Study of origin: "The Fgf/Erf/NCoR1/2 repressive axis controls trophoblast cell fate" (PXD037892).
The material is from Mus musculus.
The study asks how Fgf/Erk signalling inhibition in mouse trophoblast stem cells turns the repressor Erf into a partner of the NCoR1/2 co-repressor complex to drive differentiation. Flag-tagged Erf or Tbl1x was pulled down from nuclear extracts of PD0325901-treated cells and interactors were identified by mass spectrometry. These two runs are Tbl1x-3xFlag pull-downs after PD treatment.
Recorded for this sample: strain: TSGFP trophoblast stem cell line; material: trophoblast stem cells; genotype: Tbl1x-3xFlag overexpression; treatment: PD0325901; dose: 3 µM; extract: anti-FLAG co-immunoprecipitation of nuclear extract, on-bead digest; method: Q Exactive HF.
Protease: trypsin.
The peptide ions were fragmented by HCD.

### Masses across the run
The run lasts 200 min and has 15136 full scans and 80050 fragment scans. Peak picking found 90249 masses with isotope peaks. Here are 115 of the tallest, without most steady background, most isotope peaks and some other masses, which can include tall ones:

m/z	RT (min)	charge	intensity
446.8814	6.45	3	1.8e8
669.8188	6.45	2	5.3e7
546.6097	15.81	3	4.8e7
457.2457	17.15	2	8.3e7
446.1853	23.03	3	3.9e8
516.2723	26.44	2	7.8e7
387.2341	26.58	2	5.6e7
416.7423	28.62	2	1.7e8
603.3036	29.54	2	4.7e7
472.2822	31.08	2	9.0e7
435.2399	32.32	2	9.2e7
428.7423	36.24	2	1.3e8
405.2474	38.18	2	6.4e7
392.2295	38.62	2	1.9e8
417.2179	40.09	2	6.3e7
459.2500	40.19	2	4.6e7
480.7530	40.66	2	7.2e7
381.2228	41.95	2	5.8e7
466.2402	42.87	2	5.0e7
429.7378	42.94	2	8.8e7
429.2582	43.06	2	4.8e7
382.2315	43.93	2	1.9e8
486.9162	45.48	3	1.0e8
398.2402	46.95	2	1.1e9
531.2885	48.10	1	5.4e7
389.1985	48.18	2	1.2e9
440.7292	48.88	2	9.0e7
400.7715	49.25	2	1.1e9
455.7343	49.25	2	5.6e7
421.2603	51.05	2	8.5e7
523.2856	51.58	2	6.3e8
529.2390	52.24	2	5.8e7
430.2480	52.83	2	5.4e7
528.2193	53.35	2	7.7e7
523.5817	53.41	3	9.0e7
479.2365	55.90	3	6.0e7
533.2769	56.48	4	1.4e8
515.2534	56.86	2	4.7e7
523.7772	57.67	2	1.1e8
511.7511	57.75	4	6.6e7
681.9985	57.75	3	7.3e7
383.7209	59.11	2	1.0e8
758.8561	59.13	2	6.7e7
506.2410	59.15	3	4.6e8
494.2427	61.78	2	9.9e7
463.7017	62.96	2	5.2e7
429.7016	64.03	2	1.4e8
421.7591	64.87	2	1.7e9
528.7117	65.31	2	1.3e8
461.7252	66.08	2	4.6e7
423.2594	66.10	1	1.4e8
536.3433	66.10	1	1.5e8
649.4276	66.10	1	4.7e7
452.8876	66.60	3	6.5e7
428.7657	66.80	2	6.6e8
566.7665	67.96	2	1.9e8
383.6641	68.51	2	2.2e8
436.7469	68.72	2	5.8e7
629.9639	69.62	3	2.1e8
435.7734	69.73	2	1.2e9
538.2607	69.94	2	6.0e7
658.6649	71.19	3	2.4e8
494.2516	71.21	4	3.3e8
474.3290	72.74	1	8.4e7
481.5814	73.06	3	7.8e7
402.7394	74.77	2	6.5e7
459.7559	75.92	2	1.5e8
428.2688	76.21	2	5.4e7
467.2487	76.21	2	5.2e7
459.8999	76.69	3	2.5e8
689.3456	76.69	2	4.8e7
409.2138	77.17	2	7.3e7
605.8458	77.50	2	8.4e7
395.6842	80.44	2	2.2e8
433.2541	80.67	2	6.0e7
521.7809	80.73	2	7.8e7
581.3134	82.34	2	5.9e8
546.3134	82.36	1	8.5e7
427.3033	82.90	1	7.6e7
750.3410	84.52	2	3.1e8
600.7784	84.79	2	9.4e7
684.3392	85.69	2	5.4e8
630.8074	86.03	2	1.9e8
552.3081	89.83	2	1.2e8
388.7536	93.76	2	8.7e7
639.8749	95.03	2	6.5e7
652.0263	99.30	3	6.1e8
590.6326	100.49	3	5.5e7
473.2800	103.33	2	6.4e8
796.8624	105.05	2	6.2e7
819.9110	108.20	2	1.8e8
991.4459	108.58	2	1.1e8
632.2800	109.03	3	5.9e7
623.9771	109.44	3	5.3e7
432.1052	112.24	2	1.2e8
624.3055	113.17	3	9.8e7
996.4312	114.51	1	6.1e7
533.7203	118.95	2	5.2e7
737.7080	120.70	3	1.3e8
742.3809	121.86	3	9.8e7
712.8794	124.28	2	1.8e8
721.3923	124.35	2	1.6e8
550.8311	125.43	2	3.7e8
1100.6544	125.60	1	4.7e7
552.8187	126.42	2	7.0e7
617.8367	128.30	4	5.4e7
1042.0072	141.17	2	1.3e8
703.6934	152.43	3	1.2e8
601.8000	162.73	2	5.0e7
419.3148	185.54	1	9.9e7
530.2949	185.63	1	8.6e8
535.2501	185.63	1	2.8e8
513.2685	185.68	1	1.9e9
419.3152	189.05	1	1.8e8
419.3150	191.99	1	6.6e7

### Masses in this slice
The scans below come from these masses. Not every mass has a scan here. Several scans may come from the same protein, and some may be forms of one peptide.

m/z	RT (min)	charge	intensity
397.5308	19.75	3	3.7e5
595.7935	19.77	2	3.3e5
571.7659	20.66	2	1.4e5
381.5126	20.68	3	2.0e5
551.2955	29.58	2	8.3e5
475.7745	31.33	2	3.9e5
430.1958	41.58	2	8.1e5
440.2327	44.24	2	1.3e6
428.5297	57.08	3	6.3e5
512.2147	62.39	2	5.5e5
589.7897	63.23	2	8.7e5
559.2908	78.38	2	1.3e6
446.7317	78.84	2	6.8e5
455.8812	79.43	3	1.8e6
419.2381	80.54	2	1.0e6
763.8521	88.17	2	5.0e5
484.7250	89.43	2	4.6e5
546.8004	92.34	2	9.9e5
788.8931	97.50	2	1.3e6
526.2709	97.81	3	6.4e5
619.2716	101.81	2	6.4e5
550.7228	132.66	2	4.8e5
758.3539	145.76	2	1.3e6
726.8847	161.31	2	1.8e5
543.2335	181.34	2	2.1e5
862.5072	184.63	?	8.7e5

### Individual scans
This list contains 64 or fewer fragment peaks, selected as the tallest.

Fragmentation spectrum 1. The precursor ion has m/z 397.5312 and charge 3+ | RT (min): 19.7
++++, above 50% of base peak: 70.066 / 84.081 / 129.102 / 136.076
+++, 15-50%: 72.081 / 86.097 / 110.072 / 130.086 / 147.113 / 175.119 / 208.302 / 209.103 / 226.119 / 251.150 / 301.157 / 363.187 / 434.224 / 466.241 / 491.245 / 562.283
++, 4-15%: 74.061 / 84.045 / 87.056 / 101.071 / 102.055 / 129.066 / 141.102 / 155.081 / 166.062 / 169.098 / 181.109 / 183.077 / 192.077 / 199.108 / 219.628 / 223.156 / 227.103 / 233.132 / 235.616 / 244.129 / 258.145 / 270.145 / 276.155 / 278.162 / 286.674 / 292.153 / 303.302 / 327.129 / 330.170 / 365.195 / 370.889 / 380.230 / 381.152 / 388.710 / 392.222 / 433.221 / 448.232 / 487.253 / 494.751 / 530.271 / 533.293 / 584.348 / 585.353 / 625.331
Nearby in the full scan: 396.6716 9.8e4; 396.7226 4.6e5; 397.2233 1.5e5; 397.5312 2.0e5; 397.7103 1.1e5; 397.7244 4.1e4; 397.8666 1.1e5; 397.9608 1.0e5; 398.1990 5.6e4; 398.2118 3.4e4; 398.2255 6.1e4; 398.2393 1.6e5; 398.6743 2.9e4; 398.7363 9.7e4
Peak labels:
* 147.113 = y1
* 74.061 = y1^2
* 276.155 = y2
* 363.187 = y3
* 434.224 = y4
* 491.245 = y5
* 562.283 = y6
* 251.150 = b2
* 365.195 = b3
* 466.241 = b4
* 129.102 = y1-H2O
* 130.086 = y1-NH3
* 258.145 = y2-H2O
* 209.103 = y4-NH3^2
* 448.232 = b4-H2O
* 223.156 = a2
* 101.071 = AG-CO internal
* 129.066 = AG internal
* 84.045 = E-H2O immonium
* 84.081 = K-NH3 immonium
* 86.097 = L/I immonium
* 87.056 = N immonium
* 102.055 = E immonium
* 110.072 = H immonium
* 136.076 = Y immonium
Proposed peptide: LHNTYAGASEK
Conf.: confident
Source protein: Tyrosine-protein phosphatase non-receptor type 13 (Ptpn13, Q64512)

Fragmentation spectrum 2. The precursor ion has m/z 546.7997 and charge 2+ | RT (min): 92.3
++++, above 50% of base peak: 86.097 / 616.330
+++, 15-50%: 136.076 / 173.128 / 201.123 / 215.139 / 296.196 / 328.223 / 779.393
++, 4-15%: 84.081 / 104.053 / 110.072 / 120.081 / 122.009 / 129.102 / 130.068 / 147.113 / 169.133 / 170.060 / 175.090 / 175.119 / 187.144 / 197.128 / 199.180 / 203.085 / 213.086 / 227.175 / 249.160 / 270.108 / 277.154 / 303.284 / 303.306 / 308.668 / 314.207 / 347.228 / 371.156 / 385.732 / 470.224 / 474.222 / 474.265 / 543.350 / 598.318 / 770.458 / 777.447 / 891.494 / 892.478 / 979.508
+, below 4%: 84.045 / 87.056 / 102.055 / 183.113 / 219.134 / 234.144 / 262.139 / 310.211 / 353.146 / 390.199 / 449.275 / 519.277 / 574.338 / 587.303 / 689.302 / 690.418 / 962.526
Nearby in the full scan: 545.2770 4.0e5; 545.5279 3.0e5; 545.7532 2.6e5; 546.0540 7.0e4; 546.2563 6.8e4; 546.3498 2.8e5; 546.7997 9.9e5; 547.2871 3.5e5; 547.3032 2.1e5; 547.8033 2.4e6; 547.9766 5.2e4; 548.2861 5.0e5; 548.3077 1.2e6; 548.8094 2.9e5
Peak labels:
* 147.113 = y1
* 347.228 = y3
* 519.277 = y5
* 616.330 = y6
* 308.668 = y6^2
* 779.393 = y7
* 390.199 = y7^2
* 892.478 = y8
* 979.508 = y9
* 201.123 = b2
* 314.207 = b3
* 129.102 = y1-H2O
* 598.318 = y6-H2O
* 183.113 = b2-H2O
* 296.196 = b3-H2O
* 173.128 = a2
* 249.160 = LY-CO internal
* 270.108 = PGD internal
* 277.154 = LY internal
* 371.156 = PGDT internal
* 470.224 = PGDTV internal
* 84.081 = K-NH3 immonium
* 86.097 = L/I immonium
* 136.076 = Y immonium
Proposed peptide: LSLYPGDTVK
Conf.: confident
Source protein: Tyrosine-protein phosphatase non-receptor type 13 (Ptpn13, Q64512)

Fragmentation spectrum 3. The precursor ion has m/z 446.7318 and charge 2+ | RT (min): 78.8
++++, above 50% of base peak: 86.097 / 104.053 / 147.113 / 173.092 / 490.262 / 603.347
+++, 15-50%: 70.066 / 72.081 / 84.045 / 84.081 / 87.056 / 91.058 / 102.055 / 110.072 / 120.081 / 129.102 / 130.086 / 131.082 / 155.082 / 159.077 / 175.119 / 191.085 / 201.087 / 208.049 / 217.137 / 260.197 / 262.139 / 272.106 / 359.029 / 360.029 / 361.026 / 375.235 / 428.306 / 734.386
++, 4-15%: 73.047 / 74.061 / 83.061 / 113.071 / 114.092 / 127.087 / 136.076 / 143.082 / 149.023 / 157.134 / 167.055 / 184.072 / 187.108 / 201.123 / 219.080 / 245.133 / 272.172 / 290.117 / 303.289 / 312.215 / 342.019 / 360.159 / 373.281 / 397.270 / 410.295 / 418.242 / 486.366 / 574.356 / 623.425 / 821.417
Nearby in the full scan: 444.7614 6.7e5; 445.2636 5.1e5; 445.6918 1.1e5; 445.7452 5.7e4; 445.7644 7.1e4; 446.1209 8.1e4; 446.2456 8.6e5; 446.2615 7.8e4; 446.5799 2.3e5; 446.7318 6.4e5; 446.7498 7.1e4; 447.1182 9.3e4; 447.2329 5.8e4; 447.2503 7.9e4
Peak labels:
* 175.119 = y1
* 375.235 = y3
* 490.262 = y4
* 603.347 = y5
* 734.386 = y6
* 821.417 = y7
* 159.077 = b2
* 290.117 = b3
* 272.106 = b3-H2O
* 131.082 = a2
* 360.159 = MLD internal
* 86.097 = L/I immonium
* 104.053 = M immonium
Proposed peptide: ASMLDISR
Conf.: confident
Source protein: Tyrosine-protein phosphatase non-receptor type 13 (Ptpn13, Q64512)

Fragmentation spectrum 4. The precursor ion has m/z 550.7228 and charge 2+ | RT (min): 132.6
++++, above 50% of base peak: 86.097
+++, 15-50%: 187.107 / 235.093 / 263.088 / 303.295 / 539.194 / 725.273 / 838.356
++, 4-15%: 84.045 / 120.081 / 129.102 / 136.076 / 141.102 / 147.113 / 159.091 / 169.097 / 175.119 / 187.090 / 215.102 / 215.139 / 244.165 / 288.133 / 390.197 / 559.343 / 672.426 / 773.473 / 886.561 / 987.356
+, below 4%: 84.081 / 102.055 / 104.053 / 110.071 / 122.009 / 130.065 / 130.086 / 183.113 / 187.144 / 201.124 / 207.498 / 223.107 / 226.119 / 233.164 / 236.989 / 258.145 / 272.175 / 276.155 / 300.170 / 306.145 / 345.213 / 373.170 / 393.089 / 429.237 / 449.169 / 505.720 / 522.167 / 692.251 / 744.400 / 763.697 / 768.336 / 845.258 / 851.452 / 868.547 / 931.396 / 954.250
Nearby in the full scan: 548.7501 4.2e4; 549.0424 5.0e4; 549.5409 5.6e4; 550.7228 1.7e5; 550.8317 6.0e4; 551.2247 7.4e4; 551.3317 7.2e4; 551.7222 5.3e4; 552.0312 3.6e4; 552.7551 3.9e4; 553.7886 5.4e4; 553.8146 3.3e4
Peak labels:
* 147.113 = y1
* 276.155 = y2
* 390.197 = y3
* 539.194 = y4
* 725.273 = y5
* 838.356 = y6
* 987.356 = y7
* 263.088 = b2
* 129.102 = y1-H2O
* 130.086 = y1-NH3
* 258.145 = y2-H2O
* 373.170 = y3-NH3
* 522.167 = y4-NH3
* 235.093 = a2
* 272.175 = LW-CO internal
* 300.170 = LW internal
* 393.089 = C[+45.9877]NE internal
* 449.169 = C[+45.9877]LW internal
* 84.045 = E-H2O immonium
* 84.081 = K-NH3 immonium
* 86.097 = L/I immonium
* 102.055 = E immonium
* 159.091 = W immonium
Proposed peptide: IC[+45.9877]LWC[+45.9877]NEK
Conf.: confident
Source protein: Cytoplasmic 60S subunit biogenesis factor ZNF622 (Znf622, Q91VY9)

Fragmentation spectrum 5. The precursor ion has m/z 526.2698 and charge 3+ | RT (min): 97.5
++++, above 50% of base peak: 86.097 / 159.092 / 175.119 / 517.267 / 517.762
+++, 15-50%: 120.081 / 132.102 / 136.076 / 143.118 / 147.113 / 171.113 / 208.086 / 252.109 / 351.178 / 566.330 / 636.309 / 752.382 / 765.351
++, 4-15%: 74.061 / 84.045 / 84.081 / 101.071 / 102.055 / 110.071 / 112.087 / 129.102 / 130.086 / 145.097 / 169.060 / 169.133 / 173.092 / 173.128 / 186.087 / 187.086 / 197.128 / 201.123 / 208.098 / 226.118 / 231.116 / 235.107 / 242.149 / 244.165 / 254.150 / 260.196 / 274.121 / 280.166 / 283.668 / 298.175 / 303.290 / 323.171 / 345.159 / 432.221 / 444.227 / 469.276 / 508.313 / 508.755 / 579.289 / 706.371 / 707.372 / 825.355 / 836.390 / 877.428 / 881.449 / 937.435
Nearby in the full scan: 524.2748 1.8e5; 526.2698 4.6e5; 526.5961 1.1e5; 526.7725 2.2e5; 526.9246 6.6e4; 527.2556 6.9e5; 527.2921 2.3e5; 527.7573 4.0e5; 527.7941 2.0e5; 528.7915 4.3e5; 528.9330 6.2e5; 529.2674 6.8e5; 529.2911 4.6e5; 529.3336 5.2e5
Peak labels:
* 175.119 = y1
* 432.221 = y3
* 579.289 = y4
* 636.309 = y5
* 765.351 = y6
* 836.390 = y7
* 937.435 = y8
* 171.113 = b2
* 242.149 = b3
* 444.227 = b5
* 208.098 = y3-NH3^2
* 143.118 = a2
* 274.121 = AAM internal
* 280.166 = PVT-H2O internal
* 298.175 = PVT internal
* 345.159 = AAMA internal
* 74.061 = T immonium
* 84.045 = E-H2O immonium
* 101.071 = Q immonium
* 102.055 = E immonium
* 112.087 = R-NH3 immonium
* 120.081 = F immonium
Proposed peptide: VAAMAPVTAEGFQER
Conf.: fairly confident
Source protein: Cytoplasmic 60S subunit biogenesis factor ZNF622 (Znf622, Q91VY9)

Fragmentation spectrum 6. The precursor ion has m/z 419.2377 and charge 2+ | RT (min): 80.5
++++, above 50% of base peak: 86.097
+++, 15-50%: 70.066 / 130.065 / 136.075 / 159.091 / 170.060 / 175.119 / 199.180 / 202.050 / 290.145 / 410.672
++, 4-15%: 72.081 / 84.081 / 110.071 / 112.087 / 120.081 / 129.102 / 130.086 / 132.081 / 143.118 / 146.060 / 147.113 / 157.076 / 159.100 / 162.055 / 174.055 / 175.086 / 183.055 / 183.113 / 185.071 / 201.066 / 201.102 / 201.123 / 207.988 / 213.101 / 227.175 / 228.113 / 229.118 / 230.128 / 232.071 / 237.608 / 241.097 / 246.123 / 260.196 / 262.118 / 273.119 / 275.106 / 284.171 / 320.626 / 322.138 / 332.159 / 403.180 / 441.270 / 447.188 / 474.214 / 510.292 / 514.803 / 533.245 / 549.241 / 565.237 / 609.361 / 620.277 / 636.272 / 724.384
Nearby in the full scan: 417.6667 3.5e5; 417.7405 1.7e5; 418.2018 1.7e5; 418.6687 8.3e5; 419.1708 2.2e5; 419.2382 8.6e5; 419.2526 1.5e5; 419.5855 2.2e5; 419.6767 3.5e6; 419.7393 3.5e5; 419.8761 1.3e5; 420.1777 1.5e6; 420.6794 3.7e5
Peak labels:
* 147.113 = y1
* 260.196 = y2
* 510.292 = y4
* 609.361 = y5
* 724.384 = y6
* 229.118 = b2
* 129.102 = y1-H2O
* 130.086 = y1-NH3
* 201.123 = a2
* 72.081 = V immonium
* 84.081 = K-NH3 immonium
* 86.097 = L/I immonium
* 136.075 = Y immonium
Proposed peptide: LDVSYIK
Conf.: confident
Source protein: Tyrosine-protein phosphatase non-receptor type 13 (Ptpn13, Q64512)

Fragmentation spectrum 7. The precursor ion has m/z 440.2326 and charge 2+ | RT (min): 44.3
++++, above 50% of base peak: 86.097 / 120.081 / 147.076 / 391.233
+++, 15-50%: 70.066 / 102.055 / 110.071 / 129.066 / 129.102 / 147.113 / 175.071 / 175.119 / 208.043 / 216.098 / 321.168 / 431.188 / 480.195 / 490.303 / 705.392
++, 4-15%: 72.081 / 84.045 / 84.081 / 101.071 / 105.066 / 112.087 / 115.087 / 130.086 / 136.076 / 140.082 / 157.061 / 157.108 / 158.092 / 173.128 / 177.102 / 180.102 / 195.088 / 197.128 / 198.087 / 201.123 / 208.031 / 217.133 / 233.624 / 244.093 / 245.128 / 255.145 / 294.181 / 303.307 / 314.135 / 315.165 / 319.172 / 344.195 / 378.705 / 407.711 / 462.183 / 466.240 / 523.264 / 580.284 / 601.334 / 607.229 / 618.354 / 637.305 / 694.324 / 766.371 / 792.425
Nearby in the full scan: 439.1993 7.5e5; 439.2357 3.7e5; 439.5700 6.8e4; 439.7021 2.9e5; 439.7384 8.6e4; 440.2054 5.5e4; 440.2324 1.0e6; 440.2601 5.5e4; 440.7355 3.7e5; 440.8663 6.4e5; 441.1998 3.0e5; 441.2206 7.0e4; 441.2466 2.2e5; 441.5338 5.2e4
Peak labels:
* 147.113 = y1
* 294.181 = y2
* 391.233 = y3
* 490.303 = y4
* 705.392 = y6
* 792.425 = y7
* 175.071 = b2
* 129.102 = y1-H2O
* 130.086 = y1-NH3
* 601.334 = y5-NH3
* 344.195 = y6-H2O^2
* 157.061 = b2-H2O
* 244.093 = b3-H2O
* 147.076 = a2
* 197.128 = VP internal
* 198.087 = SQ-H2O internal
* 216.098 = SQ internal
* 217.133 = PF-CO internal
* 245.128 = PF internal
* 315.165 = SQV internal
* 70.066 = P immonium
* 72.081 = V immonium
* 84.045 = Q-NH3 immonium
* 84.081 = K-NH3 immonium
* 101.071 = Q immonium
* 120.081 = F immonium
Proposed peptide: SSSQVPFK
Conf.: confident
Source protein: Tyrosine-protein phosphatase non-receptor type 13 (Ptpn13, Q64512)
Probable co-eluting peptide: HGGGGGGFGGGGFGSR/3 at m/z 440.87, with y1 175.119, b2 195.088, y3 319.172, y4 466.240, b7 480.195, y5 523.264, y6 580.284, y7 637.305, y8 694.324

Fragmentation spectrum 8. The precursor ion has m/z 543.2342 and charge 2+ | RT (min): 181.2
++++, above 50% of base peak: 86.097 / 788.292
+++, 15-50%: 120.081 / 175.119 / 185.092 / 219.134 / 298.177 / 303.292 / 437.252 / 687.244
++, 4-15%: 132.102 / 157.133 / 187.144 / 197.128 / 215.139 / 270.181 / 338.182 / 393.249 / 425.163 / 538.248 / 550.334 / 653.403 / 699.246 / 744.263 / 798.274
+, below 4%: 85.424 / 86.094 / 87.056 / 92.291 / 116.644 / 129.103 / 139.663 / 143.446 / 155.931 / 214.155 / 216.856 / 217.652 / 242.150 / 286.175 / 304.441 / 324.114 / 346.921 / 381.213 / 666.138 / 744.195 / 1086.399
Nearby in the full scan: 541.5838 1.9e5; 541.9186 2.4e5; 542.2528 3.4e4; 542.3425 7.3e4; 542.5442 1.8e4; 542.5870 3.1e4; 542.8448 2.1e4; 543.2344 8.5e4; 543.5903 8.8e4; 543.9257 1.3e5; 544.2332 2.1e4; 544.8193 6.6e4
Peak labels:
* 175.119 = y1
* 324.114 = y2
* 425.163 = y3
* 538.248 = y4
* 687.244 = y5
* 788.292 = y6
* 185.092 = b2
* 298.177 = b3
* 381.213 = b4-H2O
* 270.181 = a3
* 187.144 = LT-CO internal
* 197.128 = LT-H2O internal
* 215.139 = LT internal
* 286.175 = ALT internal
* 86.097 = L/I immonium
Proposed peptide: [+42.0106]-AALTC[+45.9877]ITC[+45.9877]R
Conf.: confident
Source protein: Cytoplasmic 60S subunit biogenesis factor ZNF622 (Znf622, Q91VY9)

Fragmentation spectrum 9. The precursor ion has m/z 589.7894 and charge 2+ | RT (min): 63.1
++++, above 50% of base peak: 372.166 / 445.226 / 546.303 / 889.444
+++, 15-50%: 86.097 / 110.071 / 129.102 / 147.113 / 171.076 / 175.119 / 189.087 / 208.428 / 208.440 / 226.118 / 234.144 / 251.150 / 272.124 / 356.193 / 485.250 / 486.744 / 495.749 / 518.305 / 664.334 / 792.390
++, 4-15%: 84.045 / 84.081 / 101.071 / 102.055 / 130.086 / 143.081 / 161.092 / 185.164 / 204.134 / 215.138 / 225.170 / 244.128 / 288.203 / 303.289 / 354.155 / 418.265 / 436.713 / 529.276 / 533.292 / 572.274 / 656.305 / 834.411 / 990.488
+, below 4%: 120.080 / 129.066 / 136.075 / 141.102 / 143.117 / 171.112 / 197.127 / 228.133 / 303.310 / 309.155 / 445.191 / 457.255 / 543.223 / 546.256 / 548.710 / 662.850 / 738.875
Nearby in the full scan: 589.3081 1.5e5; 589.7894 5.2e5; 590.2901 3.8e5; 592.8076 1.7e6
Peak labels:
* 147.113 = y1
* 234.144 = y2
* 418.265 = y4
* 533.292 = y5
* 664.334 = y6
* 792.390 = y7
* 889.444 = y8
* 445.226 = y8^2
* 990.488 = y9
* 495.749 = y9^2
* 189.087 = b2
* 129.102 = y1-H2O
* 130.086 = y1-NH3
* 436.713 = y8-NH3^2
* 486.744 = y9-H2O^2
* 171.076 = b2-H2O
* 272.124 = b3-H2O
* 161.092 = a2
* 226.118 = PQ internal
* 543.223 = PQMDA internal
* 656.305 = PQMDAL internal
* 84.045 = Q-NH3 immonium
* 84.081 = K-NH3 immonium
* 86.097 = L/I immonium
* 101.071 = Q immonium
Proposed peptide: TSTPQMDALSK
Conf.: confident
Source protein: Tyrosine-protein phosphatase non-receptor type 13 (Ptpn13, Q64512)

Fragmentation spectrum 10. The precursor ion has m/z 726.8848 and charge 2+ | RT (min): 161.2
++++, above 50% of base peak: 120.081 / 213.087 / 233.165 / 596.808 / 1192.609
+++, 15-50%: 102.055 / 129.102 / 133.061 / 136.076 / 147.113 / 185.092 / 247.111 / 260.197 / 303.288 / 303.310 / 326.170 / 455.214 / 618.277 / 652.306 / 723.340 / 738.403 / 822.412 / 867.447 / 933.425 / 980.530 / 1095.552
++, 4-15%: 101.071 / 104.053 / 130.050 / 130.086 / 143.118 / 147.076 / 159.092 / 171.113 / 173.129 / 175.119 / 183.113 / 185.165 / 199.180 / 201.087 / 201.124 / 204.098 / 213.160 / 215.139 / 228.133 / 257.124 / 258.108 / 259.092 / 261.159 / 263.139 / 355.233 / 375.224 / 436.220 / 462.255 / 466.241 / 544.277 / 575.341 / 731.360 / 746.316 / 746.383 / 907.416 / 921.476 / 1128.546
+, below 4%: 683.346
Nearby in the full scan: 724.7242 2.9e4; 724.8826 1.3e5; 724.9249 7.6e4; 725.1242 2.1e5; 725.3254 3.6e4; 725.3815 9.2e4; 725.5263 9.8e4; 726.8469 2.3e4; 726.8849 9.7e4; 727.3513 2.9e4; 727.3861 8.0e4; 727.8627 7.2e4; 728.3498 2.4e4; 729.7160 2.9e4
Peak labels:
* 147.113 = y1
* 260.197 = y2
* 375.224 = y3
* 462.255 = y4
* 575.341 = y5
* 738.403 = y6
* 867.447 = y7
* 980.530 = y8
* 1095.552 = y9
* 1192.609 = y10
* 596.808 = y10^2
* 261.159 = b2
* 129.102 = y1-H2O
* 130.086 = y1-NH3
* 233.165 = a2
* 173.129 = LS-CO internal
* 183.113 = LS-H2O internal
* 185.092 = PD-CO internal
* 201.124 = LS internal
* 213.087 = PD internal
* 326.170 = IPD internal
* 455.214 = PDIE internal
* 618.277 = PDIEY internal
* 731.360 = PDIEYL internal
* 102.055 = E immonium
* 120.081 = F immonium
* 136.076 = Y immonium
Proposed peptide: FIPDIEYLSDLK
Conf.: confident
Source protein: Cytoplasmic 60S subunit biogenesis factor ZNF622 (Znf622, Q91VY9)

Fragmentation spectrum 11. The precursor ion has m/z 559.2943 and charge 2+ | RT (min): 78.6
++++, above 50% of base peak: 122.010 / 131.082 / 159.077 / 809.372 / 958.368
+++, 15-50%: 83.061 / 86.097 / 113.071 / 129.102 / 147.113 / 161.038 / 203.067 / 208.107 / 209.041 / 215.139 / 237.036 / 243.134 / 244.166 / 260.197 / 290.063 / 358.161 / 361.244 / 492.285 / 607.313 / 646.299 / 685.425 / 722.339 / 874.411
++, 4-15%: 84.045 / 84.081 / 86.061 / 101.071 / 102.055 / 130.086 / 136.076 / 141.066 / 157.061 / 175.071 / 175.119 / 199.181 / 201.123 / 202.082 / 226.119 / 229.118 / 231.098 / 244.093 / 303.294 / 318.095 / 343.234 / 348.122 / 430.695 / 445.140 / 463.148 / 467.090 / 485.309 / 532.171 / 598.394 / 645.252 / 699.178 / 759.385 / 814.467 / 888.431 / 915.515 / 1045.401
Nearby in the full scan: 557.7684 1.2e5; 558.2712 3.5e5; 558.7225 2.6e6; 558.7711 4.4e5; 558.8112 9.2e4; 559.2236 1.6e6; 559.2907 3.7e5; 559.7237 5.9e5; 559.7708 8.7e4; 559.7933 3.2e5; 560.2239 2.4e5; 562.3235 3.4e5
Peak labels:
* 147.113 = y1
* 244.166 = y2
* 485.309 = y5
* 598.394 = y6
* 685.425 = y7
* 814.467 = y8
* 915.515 = y9
* 203.067 = b2
* 874.411 = b9
* 129.102 = y1-H2O
* 130.086 = y1-NH3
* 175.071 = a2
* 84.045 = E-H2O immonium
* 84.081 = K-NH3 immonium
* 86.097 = L/I immonium
* 102.055 = E immonium
Proposed peptide: SDTESLAGLPK
Conf.: fairly confident
Source protein: Tyrosine-protein phosphatase non-receptor type 13 (Ptpn13, Q64512)

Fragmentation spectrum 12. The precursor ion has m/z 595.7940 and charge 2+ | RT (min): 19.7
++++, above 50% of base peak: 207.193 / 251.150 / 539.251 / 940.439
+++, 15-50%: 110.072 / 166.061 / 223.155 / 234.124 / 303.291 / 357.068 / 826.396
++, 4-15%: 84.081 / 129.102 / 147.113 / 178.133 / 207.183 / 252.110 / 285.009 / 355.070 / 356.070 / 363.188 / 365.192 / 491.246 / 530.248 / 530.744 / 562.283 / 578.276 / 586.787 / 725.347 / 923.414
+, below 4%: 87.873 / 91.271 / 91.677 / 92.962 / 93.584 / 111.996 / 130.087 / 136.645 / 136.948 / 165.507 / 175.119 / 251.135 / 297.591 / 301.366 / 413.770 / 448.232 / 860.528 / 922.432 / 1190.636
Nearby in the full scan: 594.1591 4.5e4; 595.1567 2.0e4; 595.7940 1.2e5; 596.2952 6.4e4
The same neutral mass as scan 1, in a different charge state and at about the same time. The peaks in common include scan 1's b2, b3, y1, y3, y5 and y6.
Peak labels:
* 147.113 = y1
* 363.188 = y3
* 491.246 = y5
* 562.283 = y6
* 725.347 = y7
* 826.396 = y8
* 940.439 = y9
* 539.251 = y10^2
* 251.150 = b2
* 365.192 = b3
* 129.102 = y1-H2O
* 130.087 = y1-NH3
* 922.432 = y9-H2O
* 923.414 = y9-NH3
* 530.248 = y10-H2O^2
* 448.232 = b4-H2O
* 223.155 = a2
* 586.787 = prec-H2O^2
* 252.110 = HN internal
* 84.081 = K-NH3 immonium
* 110.072 = H immonium
Proposed peptide: LHNTYAGASEK
Conf.: confident
Source protein: Tyrosine-protein phosphatase non-receptor type 13 (Ptpn13, Q64512)

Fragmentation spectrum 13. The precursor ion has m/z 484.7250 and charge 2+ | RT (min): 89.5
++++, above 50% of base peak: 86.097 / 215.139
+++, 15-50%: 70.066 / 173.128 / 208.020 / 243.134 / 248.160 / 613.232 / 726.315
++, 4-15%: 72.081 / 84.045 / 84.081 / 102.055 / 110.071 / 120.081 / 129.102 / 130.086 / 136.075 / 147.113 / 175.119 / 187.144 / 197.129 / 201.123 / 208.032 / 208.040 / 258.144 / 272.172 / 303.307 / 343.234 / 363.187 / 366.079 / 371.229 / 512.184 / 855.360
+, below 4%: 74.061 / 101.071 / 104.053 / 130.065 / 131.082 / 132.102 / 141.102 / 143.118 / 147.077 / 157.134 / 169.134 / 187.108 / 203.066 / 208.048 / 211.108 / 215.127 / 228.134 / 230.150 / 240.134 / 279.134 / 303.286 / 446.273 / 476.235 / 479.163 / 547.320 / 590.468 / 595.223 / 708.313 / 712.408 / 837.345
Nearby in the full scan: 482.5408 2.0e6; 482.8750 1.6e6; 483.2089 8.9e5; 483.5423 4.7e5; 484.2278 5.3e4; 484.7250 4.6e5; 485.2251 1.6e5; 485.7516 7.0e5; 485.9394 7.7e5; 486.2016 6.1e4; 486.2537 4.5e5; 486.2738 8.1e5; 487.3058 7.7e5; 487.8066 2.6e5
Peak labels:
* 147.113 = y1
* 248.160 = y2
* 363.187 = y3
* 512.184 = y4
* 613.232 = y5
* 726.315 = y6
* 855.360 = y7
* 243.134 = b2
* 129.102 = y1-H2O
* 130.086 = y1-NH3
* 230.150 = y2-H2O
* 595.223 = y5-H2O
* 837.345 = y7-H2O
* 215.139 = a2
* 366.079 = TC[+45.9877]D internal
* 479.163 = LTC[+45.9877]D internal
* 74.061 = T immonium
* 84.045 = E-H2O immonium
* 84.081 = K-NH3 immonium
* 86.097 = L/I immonium
* 102.055 = E immonium
Proposed peptide: LELTC[+45.9877]DTK
Conf.: confident
Source protein: Tyrosine-protein phosphatase non-receptor type 13 (Ptpn13, Q64512)

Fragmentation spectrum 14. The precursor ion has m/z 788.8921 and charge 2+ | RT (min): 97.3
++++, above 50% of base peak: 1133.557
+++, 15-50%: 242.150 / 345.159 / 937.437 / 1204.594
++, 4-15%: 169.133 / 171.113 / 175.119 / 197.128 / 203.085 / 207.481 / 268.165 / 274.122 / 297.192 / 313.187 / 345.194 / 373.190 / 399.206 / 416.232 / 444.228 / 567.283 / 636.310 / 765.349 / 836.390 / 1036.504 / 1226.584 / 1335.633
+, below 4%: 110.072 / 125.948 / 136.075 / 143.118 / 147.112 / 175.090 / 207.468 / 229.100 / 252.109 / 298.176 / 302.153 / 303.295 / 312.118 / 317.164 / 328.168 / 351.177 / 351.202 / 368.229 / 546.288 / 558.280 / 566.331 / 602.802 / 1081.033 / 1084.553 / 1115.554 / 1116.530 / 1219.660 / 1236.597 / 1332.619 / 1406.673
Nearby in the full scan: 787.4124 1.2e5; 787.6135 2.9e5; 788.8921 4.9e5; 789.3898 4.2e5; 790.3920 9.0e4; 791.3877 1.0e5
The same neutral mass as scan 5, in a different charge state and at about the same time. Recurring here: scan 5's b2, b3, b5, y1, y5, y6, y7 and y8.
Peak labels:
* 175.119 = y1
* 636.310 = y5
* 765.349 = y6
* 836.390 = y7
* 937.437 = y8
* 1036.504 = y9
* 1133.557 = y10
* 567.283 = y10^2
* 1204.594 = y11
* 602.802 = y11^2
* 1335.633 = y12
* 1406.673 = y13
* 171.113 = b2
* 242.150 = b3
* 373.190 = b4
* 444.228 = b5
* 1115.554 = y10-H2O
* 1116.530 = y10-NH3
* 558.280 = y10-H2O^2
* 143.118 = a2
* 345.194 = a4
* 416.232 = a5
* 169.133 = PV-CO internal
* 175.090 = AM-CO internal
* 197.128 = PV internal
* 203.085 = AM internal
* 268.165 = APV internal
* 274.122 = AAM internal
* 298.176 = PVT internal
* 345.159 = AAMA internal
* 399.206 = MAPV internal
Proposed peptide: VAAMAPVTAEGFQER
Conf.: confident
Source protein: Cytoplasmic 60S subunit biogenesis factor ZNF622 (Znf622, Q91VY9)

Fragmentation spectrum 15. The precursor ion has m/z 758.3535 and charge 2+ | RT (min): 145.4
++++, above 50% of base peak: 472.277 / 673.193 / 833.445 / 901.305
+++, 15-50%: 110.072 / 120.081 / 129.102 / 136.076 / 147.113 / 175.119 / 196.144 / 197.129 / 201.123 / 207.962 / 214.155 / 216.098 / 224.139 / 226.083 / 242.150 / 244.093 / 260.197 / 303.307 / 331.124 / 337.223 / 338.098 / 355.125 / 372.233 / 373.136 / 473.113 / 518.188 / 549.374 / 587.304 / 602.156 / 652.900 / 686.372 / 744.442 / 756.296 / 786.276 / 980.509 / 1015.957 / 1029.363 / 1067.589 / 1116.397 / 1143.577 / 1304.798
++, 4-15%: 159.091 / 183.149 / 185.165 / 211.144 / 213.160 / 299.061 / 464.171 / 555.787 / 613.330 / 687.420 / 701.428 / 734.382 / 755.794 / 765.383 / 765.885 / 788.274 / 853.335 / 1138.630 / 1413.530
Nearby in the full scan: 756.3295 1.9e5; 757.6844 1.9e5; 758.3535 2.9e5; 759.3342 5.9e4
Peak labels:
* 147.113 = y1
* 260.197 = y2
* 472.277 = y4
* 587.304 = y5
* 686.372 = y6
* 833.445 = y7
* 980.509 = y8
* 1143.577 = y9
* 244.093 = b2
* 373.136 = b3
* 129.102 = y1-H2O
* 226.083 = b2-H2O
* 355.125 = b3-H2O
* 518.188 = b4-H2O
* 216.098 = a2
* 120.081 = F immonium
* 136.076 = Y immonium
Proposed peptide: ENEYFFVDPDLK
Conf.: confident
Source protein: Tyrosine-protein phosphatase non-receptor type 13 (Ptpn13, Q64512)
Probable co-eluting peptide: QLIIVHGPPEASQDLAEC[+45.9877]C[+45.9877]R/3 at m/z 757.69, with y1 175.119, b2 242.150, y3 473.113, y4 602.156, y5 673.193, y6 786.276, y7 901.305, y8 1029.363, y9 1116.397, y12 1413.530

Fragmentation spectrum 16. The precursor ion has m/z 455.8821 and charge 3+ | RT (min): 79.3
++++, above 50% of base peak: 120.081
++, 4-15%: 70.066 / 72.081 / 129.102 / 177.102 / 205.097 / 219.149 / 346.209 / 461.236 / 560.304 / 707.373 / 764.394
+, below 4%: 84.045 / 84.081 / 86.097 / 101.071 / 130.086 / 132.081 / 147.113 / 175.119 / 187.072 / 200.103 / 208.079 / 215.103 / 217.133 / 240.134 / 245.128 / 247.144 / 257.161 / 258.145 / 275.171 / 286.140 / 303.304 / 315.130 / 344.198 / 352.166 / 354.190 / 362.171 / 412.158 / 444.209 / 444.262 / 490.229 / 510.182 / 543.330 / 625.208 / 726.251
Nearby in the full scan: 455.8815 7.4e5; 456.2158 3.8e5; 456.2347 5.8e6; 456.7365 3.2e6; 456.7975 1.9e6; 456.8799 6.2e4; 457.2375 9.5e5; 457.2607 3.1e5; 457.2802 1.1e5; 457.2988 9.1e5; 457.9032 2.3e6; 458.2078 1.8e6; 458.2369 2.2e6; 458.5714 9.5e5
Peak labels:
* 175.119 = y1
* 510.182 = y4
* 625.208 = y5
* 726.251 = y6
* 412.158 = y7^2
* 444.262 = b4
* 543.330 = b5
* 217.133 = PF-CO internal
* 219.149 = FV-CO internal
* 245.128 = PF internal
* 247.144 = FV internal
* 344.198 = PFV internal
* 70.066 = P immonium
* 72.081 = V immonium
* 84.045 = E-H2O immonium
* 84.081 = K-NH3 immonium
* 120.081 = F immonium
Proposed peptide: KAPFVPTDEC[+45.9877]GR
Conf.: confident
Source protein: Cytoplasmic 60S subunit biogenesis factor ZNF622 (Znf622, Q91VY9)
Probable co-eluting peptide: FGFVDAQK/2 at m/z 456.24, with y1 147.113, b2 205.097, y2 275.171, y3 346.209, b3 352.166, y4 461.236, y5 560.304, y6 707.373, y7 764.394

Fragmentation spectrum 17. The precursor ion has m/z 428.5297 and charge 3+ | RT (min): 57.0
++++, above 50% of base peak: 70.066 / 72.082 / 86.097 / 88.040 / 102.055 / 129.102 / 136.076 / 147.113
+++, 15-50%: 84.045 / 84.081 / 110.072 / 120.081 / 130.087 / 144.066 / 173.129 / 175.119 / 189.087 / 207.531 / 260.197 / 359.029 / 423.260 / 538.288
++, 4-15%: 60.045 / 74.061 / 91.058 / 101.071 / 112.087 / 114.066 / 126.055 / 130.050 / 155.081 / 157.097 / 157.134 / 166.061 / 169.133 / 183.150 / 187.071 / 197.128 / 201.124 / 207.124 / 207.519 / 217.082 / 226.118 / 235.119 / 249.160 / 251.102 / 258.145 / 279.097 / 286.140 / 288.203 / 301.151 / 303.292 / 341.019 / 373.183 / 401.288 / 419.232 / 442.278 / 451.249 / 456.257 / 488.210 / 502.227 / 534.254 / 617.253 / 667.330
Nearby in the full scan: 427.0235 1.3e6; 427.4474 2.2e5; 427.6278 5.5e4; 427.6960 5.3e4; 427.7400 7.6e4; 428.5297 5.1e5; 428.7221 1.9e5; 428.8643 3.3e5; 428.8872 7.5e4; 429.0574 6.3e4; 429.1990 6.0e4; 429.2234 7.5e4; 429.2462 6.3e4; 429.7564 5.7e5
Peak labels:
* 147.113 = y1
* 74.061 = y1^2
* 260.197 = y2
* 423.260 = y3
* 538.288 = y4
* 667.330 = y5
* 534.254 = y8^2
* 217.082 = b2
* 373.183 = b3
* 488.210 = b4
* 617.253 = b5
* 129.102 = y1-H2O
* 130.087 = y1-NH3
* 88.040 = a1
* 189.087 = a2
* 502.227 = TRDE internal
* 84.045 = E-H2O immonium
* 84.081 = K-NH3 immonium
* 86.097 = L/I immonium
* 102.055 = E immonium
* 112.087 = R-NH3 immonium
* 136.076 = Y immonium
Proposed peptide: DTRDEEDYLK
Conf.: confident
Source protein: Tyrosine-protein phosphatase non-receptor type 13 (Ptpn13, Q64512)

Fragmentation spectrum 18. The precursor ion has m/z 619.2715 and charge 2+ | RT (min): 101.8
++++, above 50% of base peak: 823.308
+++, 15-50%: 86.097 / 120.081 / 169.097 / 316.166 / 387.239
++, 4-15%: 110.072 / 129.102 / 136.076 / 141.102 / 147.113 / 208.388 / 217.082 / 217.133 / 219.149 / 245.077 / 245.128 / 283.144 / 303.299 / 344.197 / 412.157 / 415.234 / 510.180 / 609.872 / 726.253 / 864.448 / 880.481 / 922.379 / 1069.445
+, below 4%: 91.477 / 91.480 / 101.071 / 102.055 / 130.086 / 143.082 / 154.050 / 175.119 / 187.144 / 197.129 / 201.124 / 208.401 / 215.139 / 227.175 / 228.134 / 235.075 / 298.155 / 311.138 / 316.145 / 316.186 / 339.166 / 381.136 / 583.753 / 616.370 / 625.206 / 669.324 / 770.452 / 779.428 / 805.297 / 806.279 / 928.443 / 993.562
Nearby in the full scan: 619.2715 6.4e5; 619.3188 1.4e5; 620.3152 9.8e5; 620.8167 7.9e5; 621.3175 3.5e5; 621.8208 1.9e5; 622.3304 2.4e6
Compared with scan 16, this peptide measures about 128.10 Da lighter. The peaks in common include that scan's y1, y4, y5, y6 and y7^2. Moved by the same mass: that scan's b4 to 316.166 (b3 here), b5 to 415.234 (b4 here).
Peak labels:
* 175.119 = y1
* 381.136 = y3
* 510.180 = y4
* 625.206 = y5
* 726.253 = y6
* 823.308 = y7
* 412.157 = y7^2
* 922.379 = y8
* 1069.445 = y9
* 583.753 = y10^2
* 169.097 = b2
* 316.166 = b3
* 415.234 = b4
* 805.297 = y7-H2O
* 806.279 = y7-NH3
* 298.155 = b3-H2O
* 141.102 = a2
* 387.239 = a4
* 197.129 = VP internal
* 217.082 = TD internal
* 217.133 = PF-CO internal
* 245.077 = DE internal
* 245.128 = PF internal
* 344.197 = PFV internal
* 102.055 = E immonium
* 120.081 = F immonium
Proposed peptide: APFVPTDEC[+45.9877]GR
Conf.: confident
Source protein: Cytoplasmic 60S subunit biogenesis factor ZNF622 (Znf622, Q91VY9)

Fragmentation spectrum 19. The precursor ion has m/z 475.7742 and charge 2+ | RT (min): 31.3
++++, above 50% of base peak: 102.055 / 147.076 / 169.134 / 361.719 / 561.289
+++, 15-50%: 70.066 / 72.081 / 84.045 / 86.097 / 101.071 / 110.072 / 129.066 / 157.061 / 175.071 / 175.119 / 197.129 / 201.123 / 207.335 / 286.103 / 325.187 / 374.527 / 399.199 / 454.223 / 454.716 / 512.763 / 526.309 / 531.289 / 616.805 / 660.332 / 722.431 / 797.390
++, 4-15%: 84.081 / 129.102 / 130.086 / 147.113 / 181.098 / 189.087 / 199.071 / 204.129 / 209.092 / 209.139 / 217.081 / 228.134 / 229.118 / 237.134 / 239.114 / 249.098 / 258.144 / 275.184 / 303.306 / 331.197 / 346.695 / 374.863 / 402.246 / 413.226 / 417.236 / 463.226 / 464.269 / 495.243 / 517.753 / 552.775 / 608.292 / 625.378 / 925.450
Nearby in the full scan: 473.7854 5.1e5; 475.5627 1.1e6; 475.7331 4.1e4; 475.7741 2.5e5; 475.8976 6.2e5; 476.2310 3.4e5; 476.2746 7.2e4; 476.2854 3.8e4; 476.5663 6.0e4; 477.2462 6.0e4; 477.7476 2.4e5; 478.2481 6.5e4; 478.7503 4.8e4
Peak labels:
* 175.119 = y1
* 413.226 = y3
* 526.309 = y4
* 625.378 = y5
* 722.431 = y6
* 361.719 = y6^2
* 229.118 = b2
* 417.236 = y7-H2O^2
* 201.123 = a2
* 70.066 = P immonium
* 72.081 = V immonium
* 84.045 = E-H2O immonium
* 86.097 = L/I immonium
* 102.055 = E immonium
* 110.072 = H immonium
Proposed peptide: VEPVIHTR
Conf.: confident
Source protein: Tyrosine-protein phosphatase non-receptor type 13 (Ptpn13, Q64512)
Probable co-eluting peptide: SSEPVQHEENIR/3 at m/z 475.56, with b2 175.071, y3 402.246, y4 531.289, y5 660.332, y6 797.390, y7 925.450

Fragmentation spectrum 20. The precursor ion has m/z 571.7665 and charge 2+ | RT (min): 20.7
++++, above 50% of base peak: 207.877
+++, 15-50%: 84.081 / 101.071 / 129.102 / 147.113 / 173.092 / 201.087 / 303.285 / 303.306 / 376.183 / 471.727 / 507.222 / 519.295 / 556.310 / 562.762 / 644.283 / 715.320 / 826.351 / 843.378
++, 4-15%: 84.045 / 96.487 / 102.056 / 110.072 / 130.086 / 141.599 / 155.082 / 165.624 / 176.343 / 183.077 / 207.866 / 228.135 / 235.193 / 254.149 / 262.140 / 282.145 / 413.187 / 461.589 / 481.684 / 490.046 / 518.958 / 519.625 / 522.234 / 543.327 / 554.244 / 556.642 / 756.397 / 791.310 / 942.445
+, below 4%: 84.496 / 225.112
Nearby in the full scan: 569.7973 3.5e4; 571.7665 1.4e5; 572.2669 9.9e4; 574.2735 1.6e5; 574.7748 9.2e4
Peak labels:
* 147.113 = y1
* 262.140 = y2
* 376.183 = y3
* 507.222 = y4
* 644.283 = y5
* 715.320 = y6
* 843.378 = y7
* 942.445 = y8
* 471.727 = y8^2
* 201.087 = b2
* 129.102 = y1-H2O
* 130.086 = y1-NH3
* 826.351 = y7-NH3
* 413.187 = y7-H2O^2
* 183.077 = b2-H2O
* 282.145 = b3-H2O
* 102.056 = a1
* 173.092 = a2
* 562.762 = prec-H2O^2
* 228.135 = VQ internal
* 84.045 = E-H2O immonium
* 84.081 = K-NH3 immonium
* 101.071 = Q immonium
* 110.072 = H immonium
Proposed peptide: EAVQAHMNDK
Conf.: confident
Source protein: Cytoplasmic 60S subunit biogenesis factor ZNF622 (Znf622, Q91VY9)

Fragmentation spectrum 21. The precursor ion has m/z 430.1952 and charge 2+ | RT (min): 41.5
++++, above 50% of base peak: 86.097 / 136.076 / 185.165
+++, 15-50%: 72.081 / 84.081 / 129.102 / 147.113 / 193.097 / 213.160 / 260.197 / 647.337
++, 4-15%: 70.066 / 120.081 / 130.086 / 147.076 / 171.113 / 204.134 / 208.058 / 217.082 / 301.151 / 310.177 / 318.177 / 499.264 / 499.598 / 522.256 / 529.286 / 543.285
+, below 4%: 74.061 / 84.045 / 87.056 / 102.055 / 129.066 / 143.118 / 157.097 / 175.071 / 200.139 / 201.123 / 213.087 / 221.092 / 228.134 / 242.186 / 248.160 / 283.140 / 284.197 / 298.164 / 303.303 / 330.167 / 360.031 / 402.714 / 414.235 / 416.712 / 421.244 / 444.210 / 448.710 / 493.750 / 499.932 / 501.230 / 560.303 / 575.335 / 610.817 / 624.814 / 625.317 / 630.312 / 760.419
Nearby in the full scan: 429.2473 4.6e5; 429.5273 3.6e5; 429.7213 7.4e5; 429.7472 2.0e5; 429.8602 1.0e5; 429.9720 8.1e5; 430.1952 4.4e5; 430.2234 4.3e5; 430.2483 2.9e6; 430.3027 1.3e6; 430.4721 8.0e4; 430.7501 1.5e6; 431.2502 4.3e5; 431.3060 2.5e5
Peak labels:
* 147.113 = y1
* 310.177 = y2
* 522.256 = y4
* 175.071 = b2
* 129.102 = y1-H2O
* 130.086 = y1-NH3
* 147.076 = a2
* 70.066 = P immonium
* 84.081 = K-NH3 immonium
* 136.076 = Y immonium
Proposed peptide: SSYPDYK
Conf.: fairly confident
Source protein: Cytoplasmic 60S subunit biogenesis factor ZNF622 (Znf622, Q91VY9)

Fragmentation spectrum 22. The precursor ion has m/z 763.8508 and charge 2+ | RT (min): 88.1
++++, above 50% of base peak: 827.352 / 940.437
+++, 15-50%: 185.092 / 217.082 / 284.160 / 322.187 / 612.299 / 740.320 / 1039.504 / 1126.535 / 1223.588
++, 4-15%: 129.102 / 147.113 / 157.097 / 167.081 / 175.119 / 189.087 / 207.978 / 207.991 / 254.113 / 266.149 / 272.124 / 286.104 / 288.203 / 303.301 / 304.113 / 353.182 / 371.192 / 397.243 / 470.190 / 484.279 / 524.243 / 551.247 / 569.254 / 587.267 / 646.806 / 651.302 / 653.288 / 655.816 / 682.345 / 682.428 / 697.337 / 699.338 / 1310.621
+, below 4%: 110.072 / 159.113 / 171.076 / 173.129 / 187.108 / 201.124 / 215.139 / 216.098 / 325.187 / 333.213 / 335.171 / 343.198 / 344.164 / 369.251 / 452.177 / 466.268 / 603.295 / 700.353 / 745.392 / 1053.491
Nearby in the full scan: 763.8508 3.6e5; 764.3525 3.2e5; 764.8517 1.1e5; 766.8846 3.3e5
Peak labels:
* 175.119 = y1
* 322.187 = y2
* 524.243 = y4
* 653.288 = y5
* 740.320 = y6
* 827.352 = y7
* 940.437 = y8
* 1039.504 = y9
* 1126.535 = y10
* 1223.588 = y11
* 612.299 = y11^2
* 1310.621 = y12
* 655.816 = y12^2
* 217.082 = b2
* 304.113 = b3
* 587.267 = b6
* 700.353 = b7
* 603.295 = y11-H2O^2
* 646.806 = y12-H2O^2
* 286.104 = b3-H2O
* 470.190 = b5-H2O
* 569.254 = b6-H2O
* 682.345 = b7-H2O
* 189.087 = a2
* 157.097 = SP-CO internal
* 159.113 = SV-CO internal
* 167.081 = SP-H2O internal
* 173.129 = IS-CO internal
* 185.092 = SP internal
* 187.108 = SV internal
* 201.124 = IS internal
* 254.113 = SPS-H2O internal
* 266.149 = PSV-H2O internal
* 272.124 = SPS internal
* 284.160 = PSV internal
* 371.192 = SPSV internal
* 397.243 = PSVI internal
* 484.279 = PSVIS internal
Proposed peptide: SESPSVISSESDFR
Conf.: confident
Source protein: Tyrosine-protein phosphatase non-receptor type 13 (Ptpn13, Q64512)

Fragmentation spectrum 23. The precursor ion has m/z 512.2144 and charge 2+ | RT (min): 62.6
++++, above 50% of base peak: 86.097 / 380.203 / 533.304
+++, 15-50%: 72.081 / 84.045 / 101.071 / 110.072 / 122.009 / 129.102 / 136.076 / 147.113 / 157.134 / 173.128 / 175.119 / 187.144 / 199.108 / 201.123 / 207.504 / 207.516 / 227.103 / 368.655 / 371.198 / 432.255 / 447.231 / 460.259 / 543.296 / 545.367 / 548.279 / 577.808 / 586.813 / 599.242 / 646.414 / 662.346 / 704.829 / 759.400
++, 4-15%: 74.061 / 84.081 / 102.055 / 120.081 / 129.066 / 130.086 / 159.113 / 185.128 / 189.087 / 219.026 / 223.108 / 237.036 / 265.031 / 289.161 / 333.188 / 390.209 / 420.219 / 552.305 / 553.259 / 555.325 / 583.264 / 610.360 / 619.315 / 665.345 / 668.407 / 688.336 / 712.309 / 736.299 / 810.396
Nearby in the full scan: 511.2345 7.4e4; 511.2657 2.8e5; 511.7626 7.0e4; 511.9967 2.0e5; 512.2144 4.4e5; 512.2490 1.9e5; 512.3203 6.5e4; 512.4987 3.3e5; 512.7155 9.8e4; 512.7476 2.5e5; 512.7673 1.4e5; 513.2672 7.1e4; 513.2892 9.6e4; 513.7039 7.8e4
Peak labels:
* 175.119 = y1
* 333.188 = y3
* 432.255 = y4
* 533.304 = y5
* 662.346 = y6
* 759.400 = y7
* 380.203 = y7^2
* 265.031 = b2
* 371.198 = y7-H2O^2
* 122.009 = a1
* 237.036 = a2
* 72.081 = V immonium
* 74.061 = T immonium
* 84.045 = E-H2O immonium
* 102.055 = E immonium
Proposed peptide: C[+45.9877]DPETVTGR
Conf.: confident
Source protein: a variant or close relative of Tyrosine-protein phosphatase non-receptor type 13 (Ptpn13, Q64512)

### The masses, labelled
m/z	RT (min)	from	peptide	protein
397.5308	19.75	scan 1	LHNTYAGASEK	Ptpn13
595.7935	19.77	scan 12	LHNTYAGASEK	Ptpn13
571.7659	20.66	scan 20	EAVQAHMNDK	Znf622
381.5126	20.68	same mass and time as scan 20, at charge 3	EAVQAHMNDK	Znf622
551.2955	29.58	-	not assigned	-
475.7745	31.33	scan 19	VEPVIHTR	Ptpn13
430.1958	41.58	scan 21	SSYPDYK	Znf622
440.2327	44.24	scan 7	SSSQVPFK	Ptpn13
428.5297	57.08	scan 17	DTRDEEDYLK	Ptpn13
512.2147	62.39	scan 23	C[+45.9877]DPETVTGR	a variant or close relative of Ptpn13
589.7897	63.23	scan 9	TSTPQMDALSK	Ptpn13
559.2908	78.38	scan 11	SDTESLAGLPK	Ptpn13
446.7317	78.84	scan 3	ASMLDISR	Ptpn13
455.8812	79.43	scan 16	KAPFVPTDEC[+45.9877]GR	Znf622
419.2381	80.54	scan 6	LDVSYIK	Ptpn13
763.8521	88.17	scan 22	SESPSVISSESDFR	Ptpn13
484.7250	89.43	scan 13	LELTC[+45.9877]DTK	Ptpn13
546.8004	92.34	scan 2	LSLYPGDTVK	Ptpn13
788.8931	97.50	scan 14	VAAMAPVTAEGFQER	Znf622
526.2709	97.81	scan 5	VAAMAPVTAEGFQER	Znf622
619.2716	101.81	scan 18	APFVPTDEC[+45.9877]GR	Znf622
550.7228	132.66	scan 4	IC[+45.9877]LWC[+45.9877]NEK	Znf622
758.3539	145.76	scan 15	ENEYFFVDPDLK	Ptpn13
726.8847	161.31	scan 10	FIPDIEYLSDLK	Znf622
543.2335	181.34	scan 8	[+42.0106]-AALTC[+45.9877]ITC[+45.9877]R	Znf622
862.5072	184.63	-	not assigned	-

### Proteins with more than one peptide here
- Scans 1, 2, 3, 6, 7, 9, 11, 12, 13, 15, 17, 19, 22 and 23: 13 peptides of Tyrosine-protein phosphatase non-receptor type 13 (Ptpn13, Q64512) or of its close relatives.
- Scans 4, 5, 8, 10, 14, 16, 18, 20 and 21: 8 peptides of Cytoplasmic 60S subunit biogenesis factor ZNF622 (Znf622, Q91VY9). These scans cover residues 2-10, 36-50, 148-159, 277-288, 303-310, 318-327 and 350-356 of its 476 residues.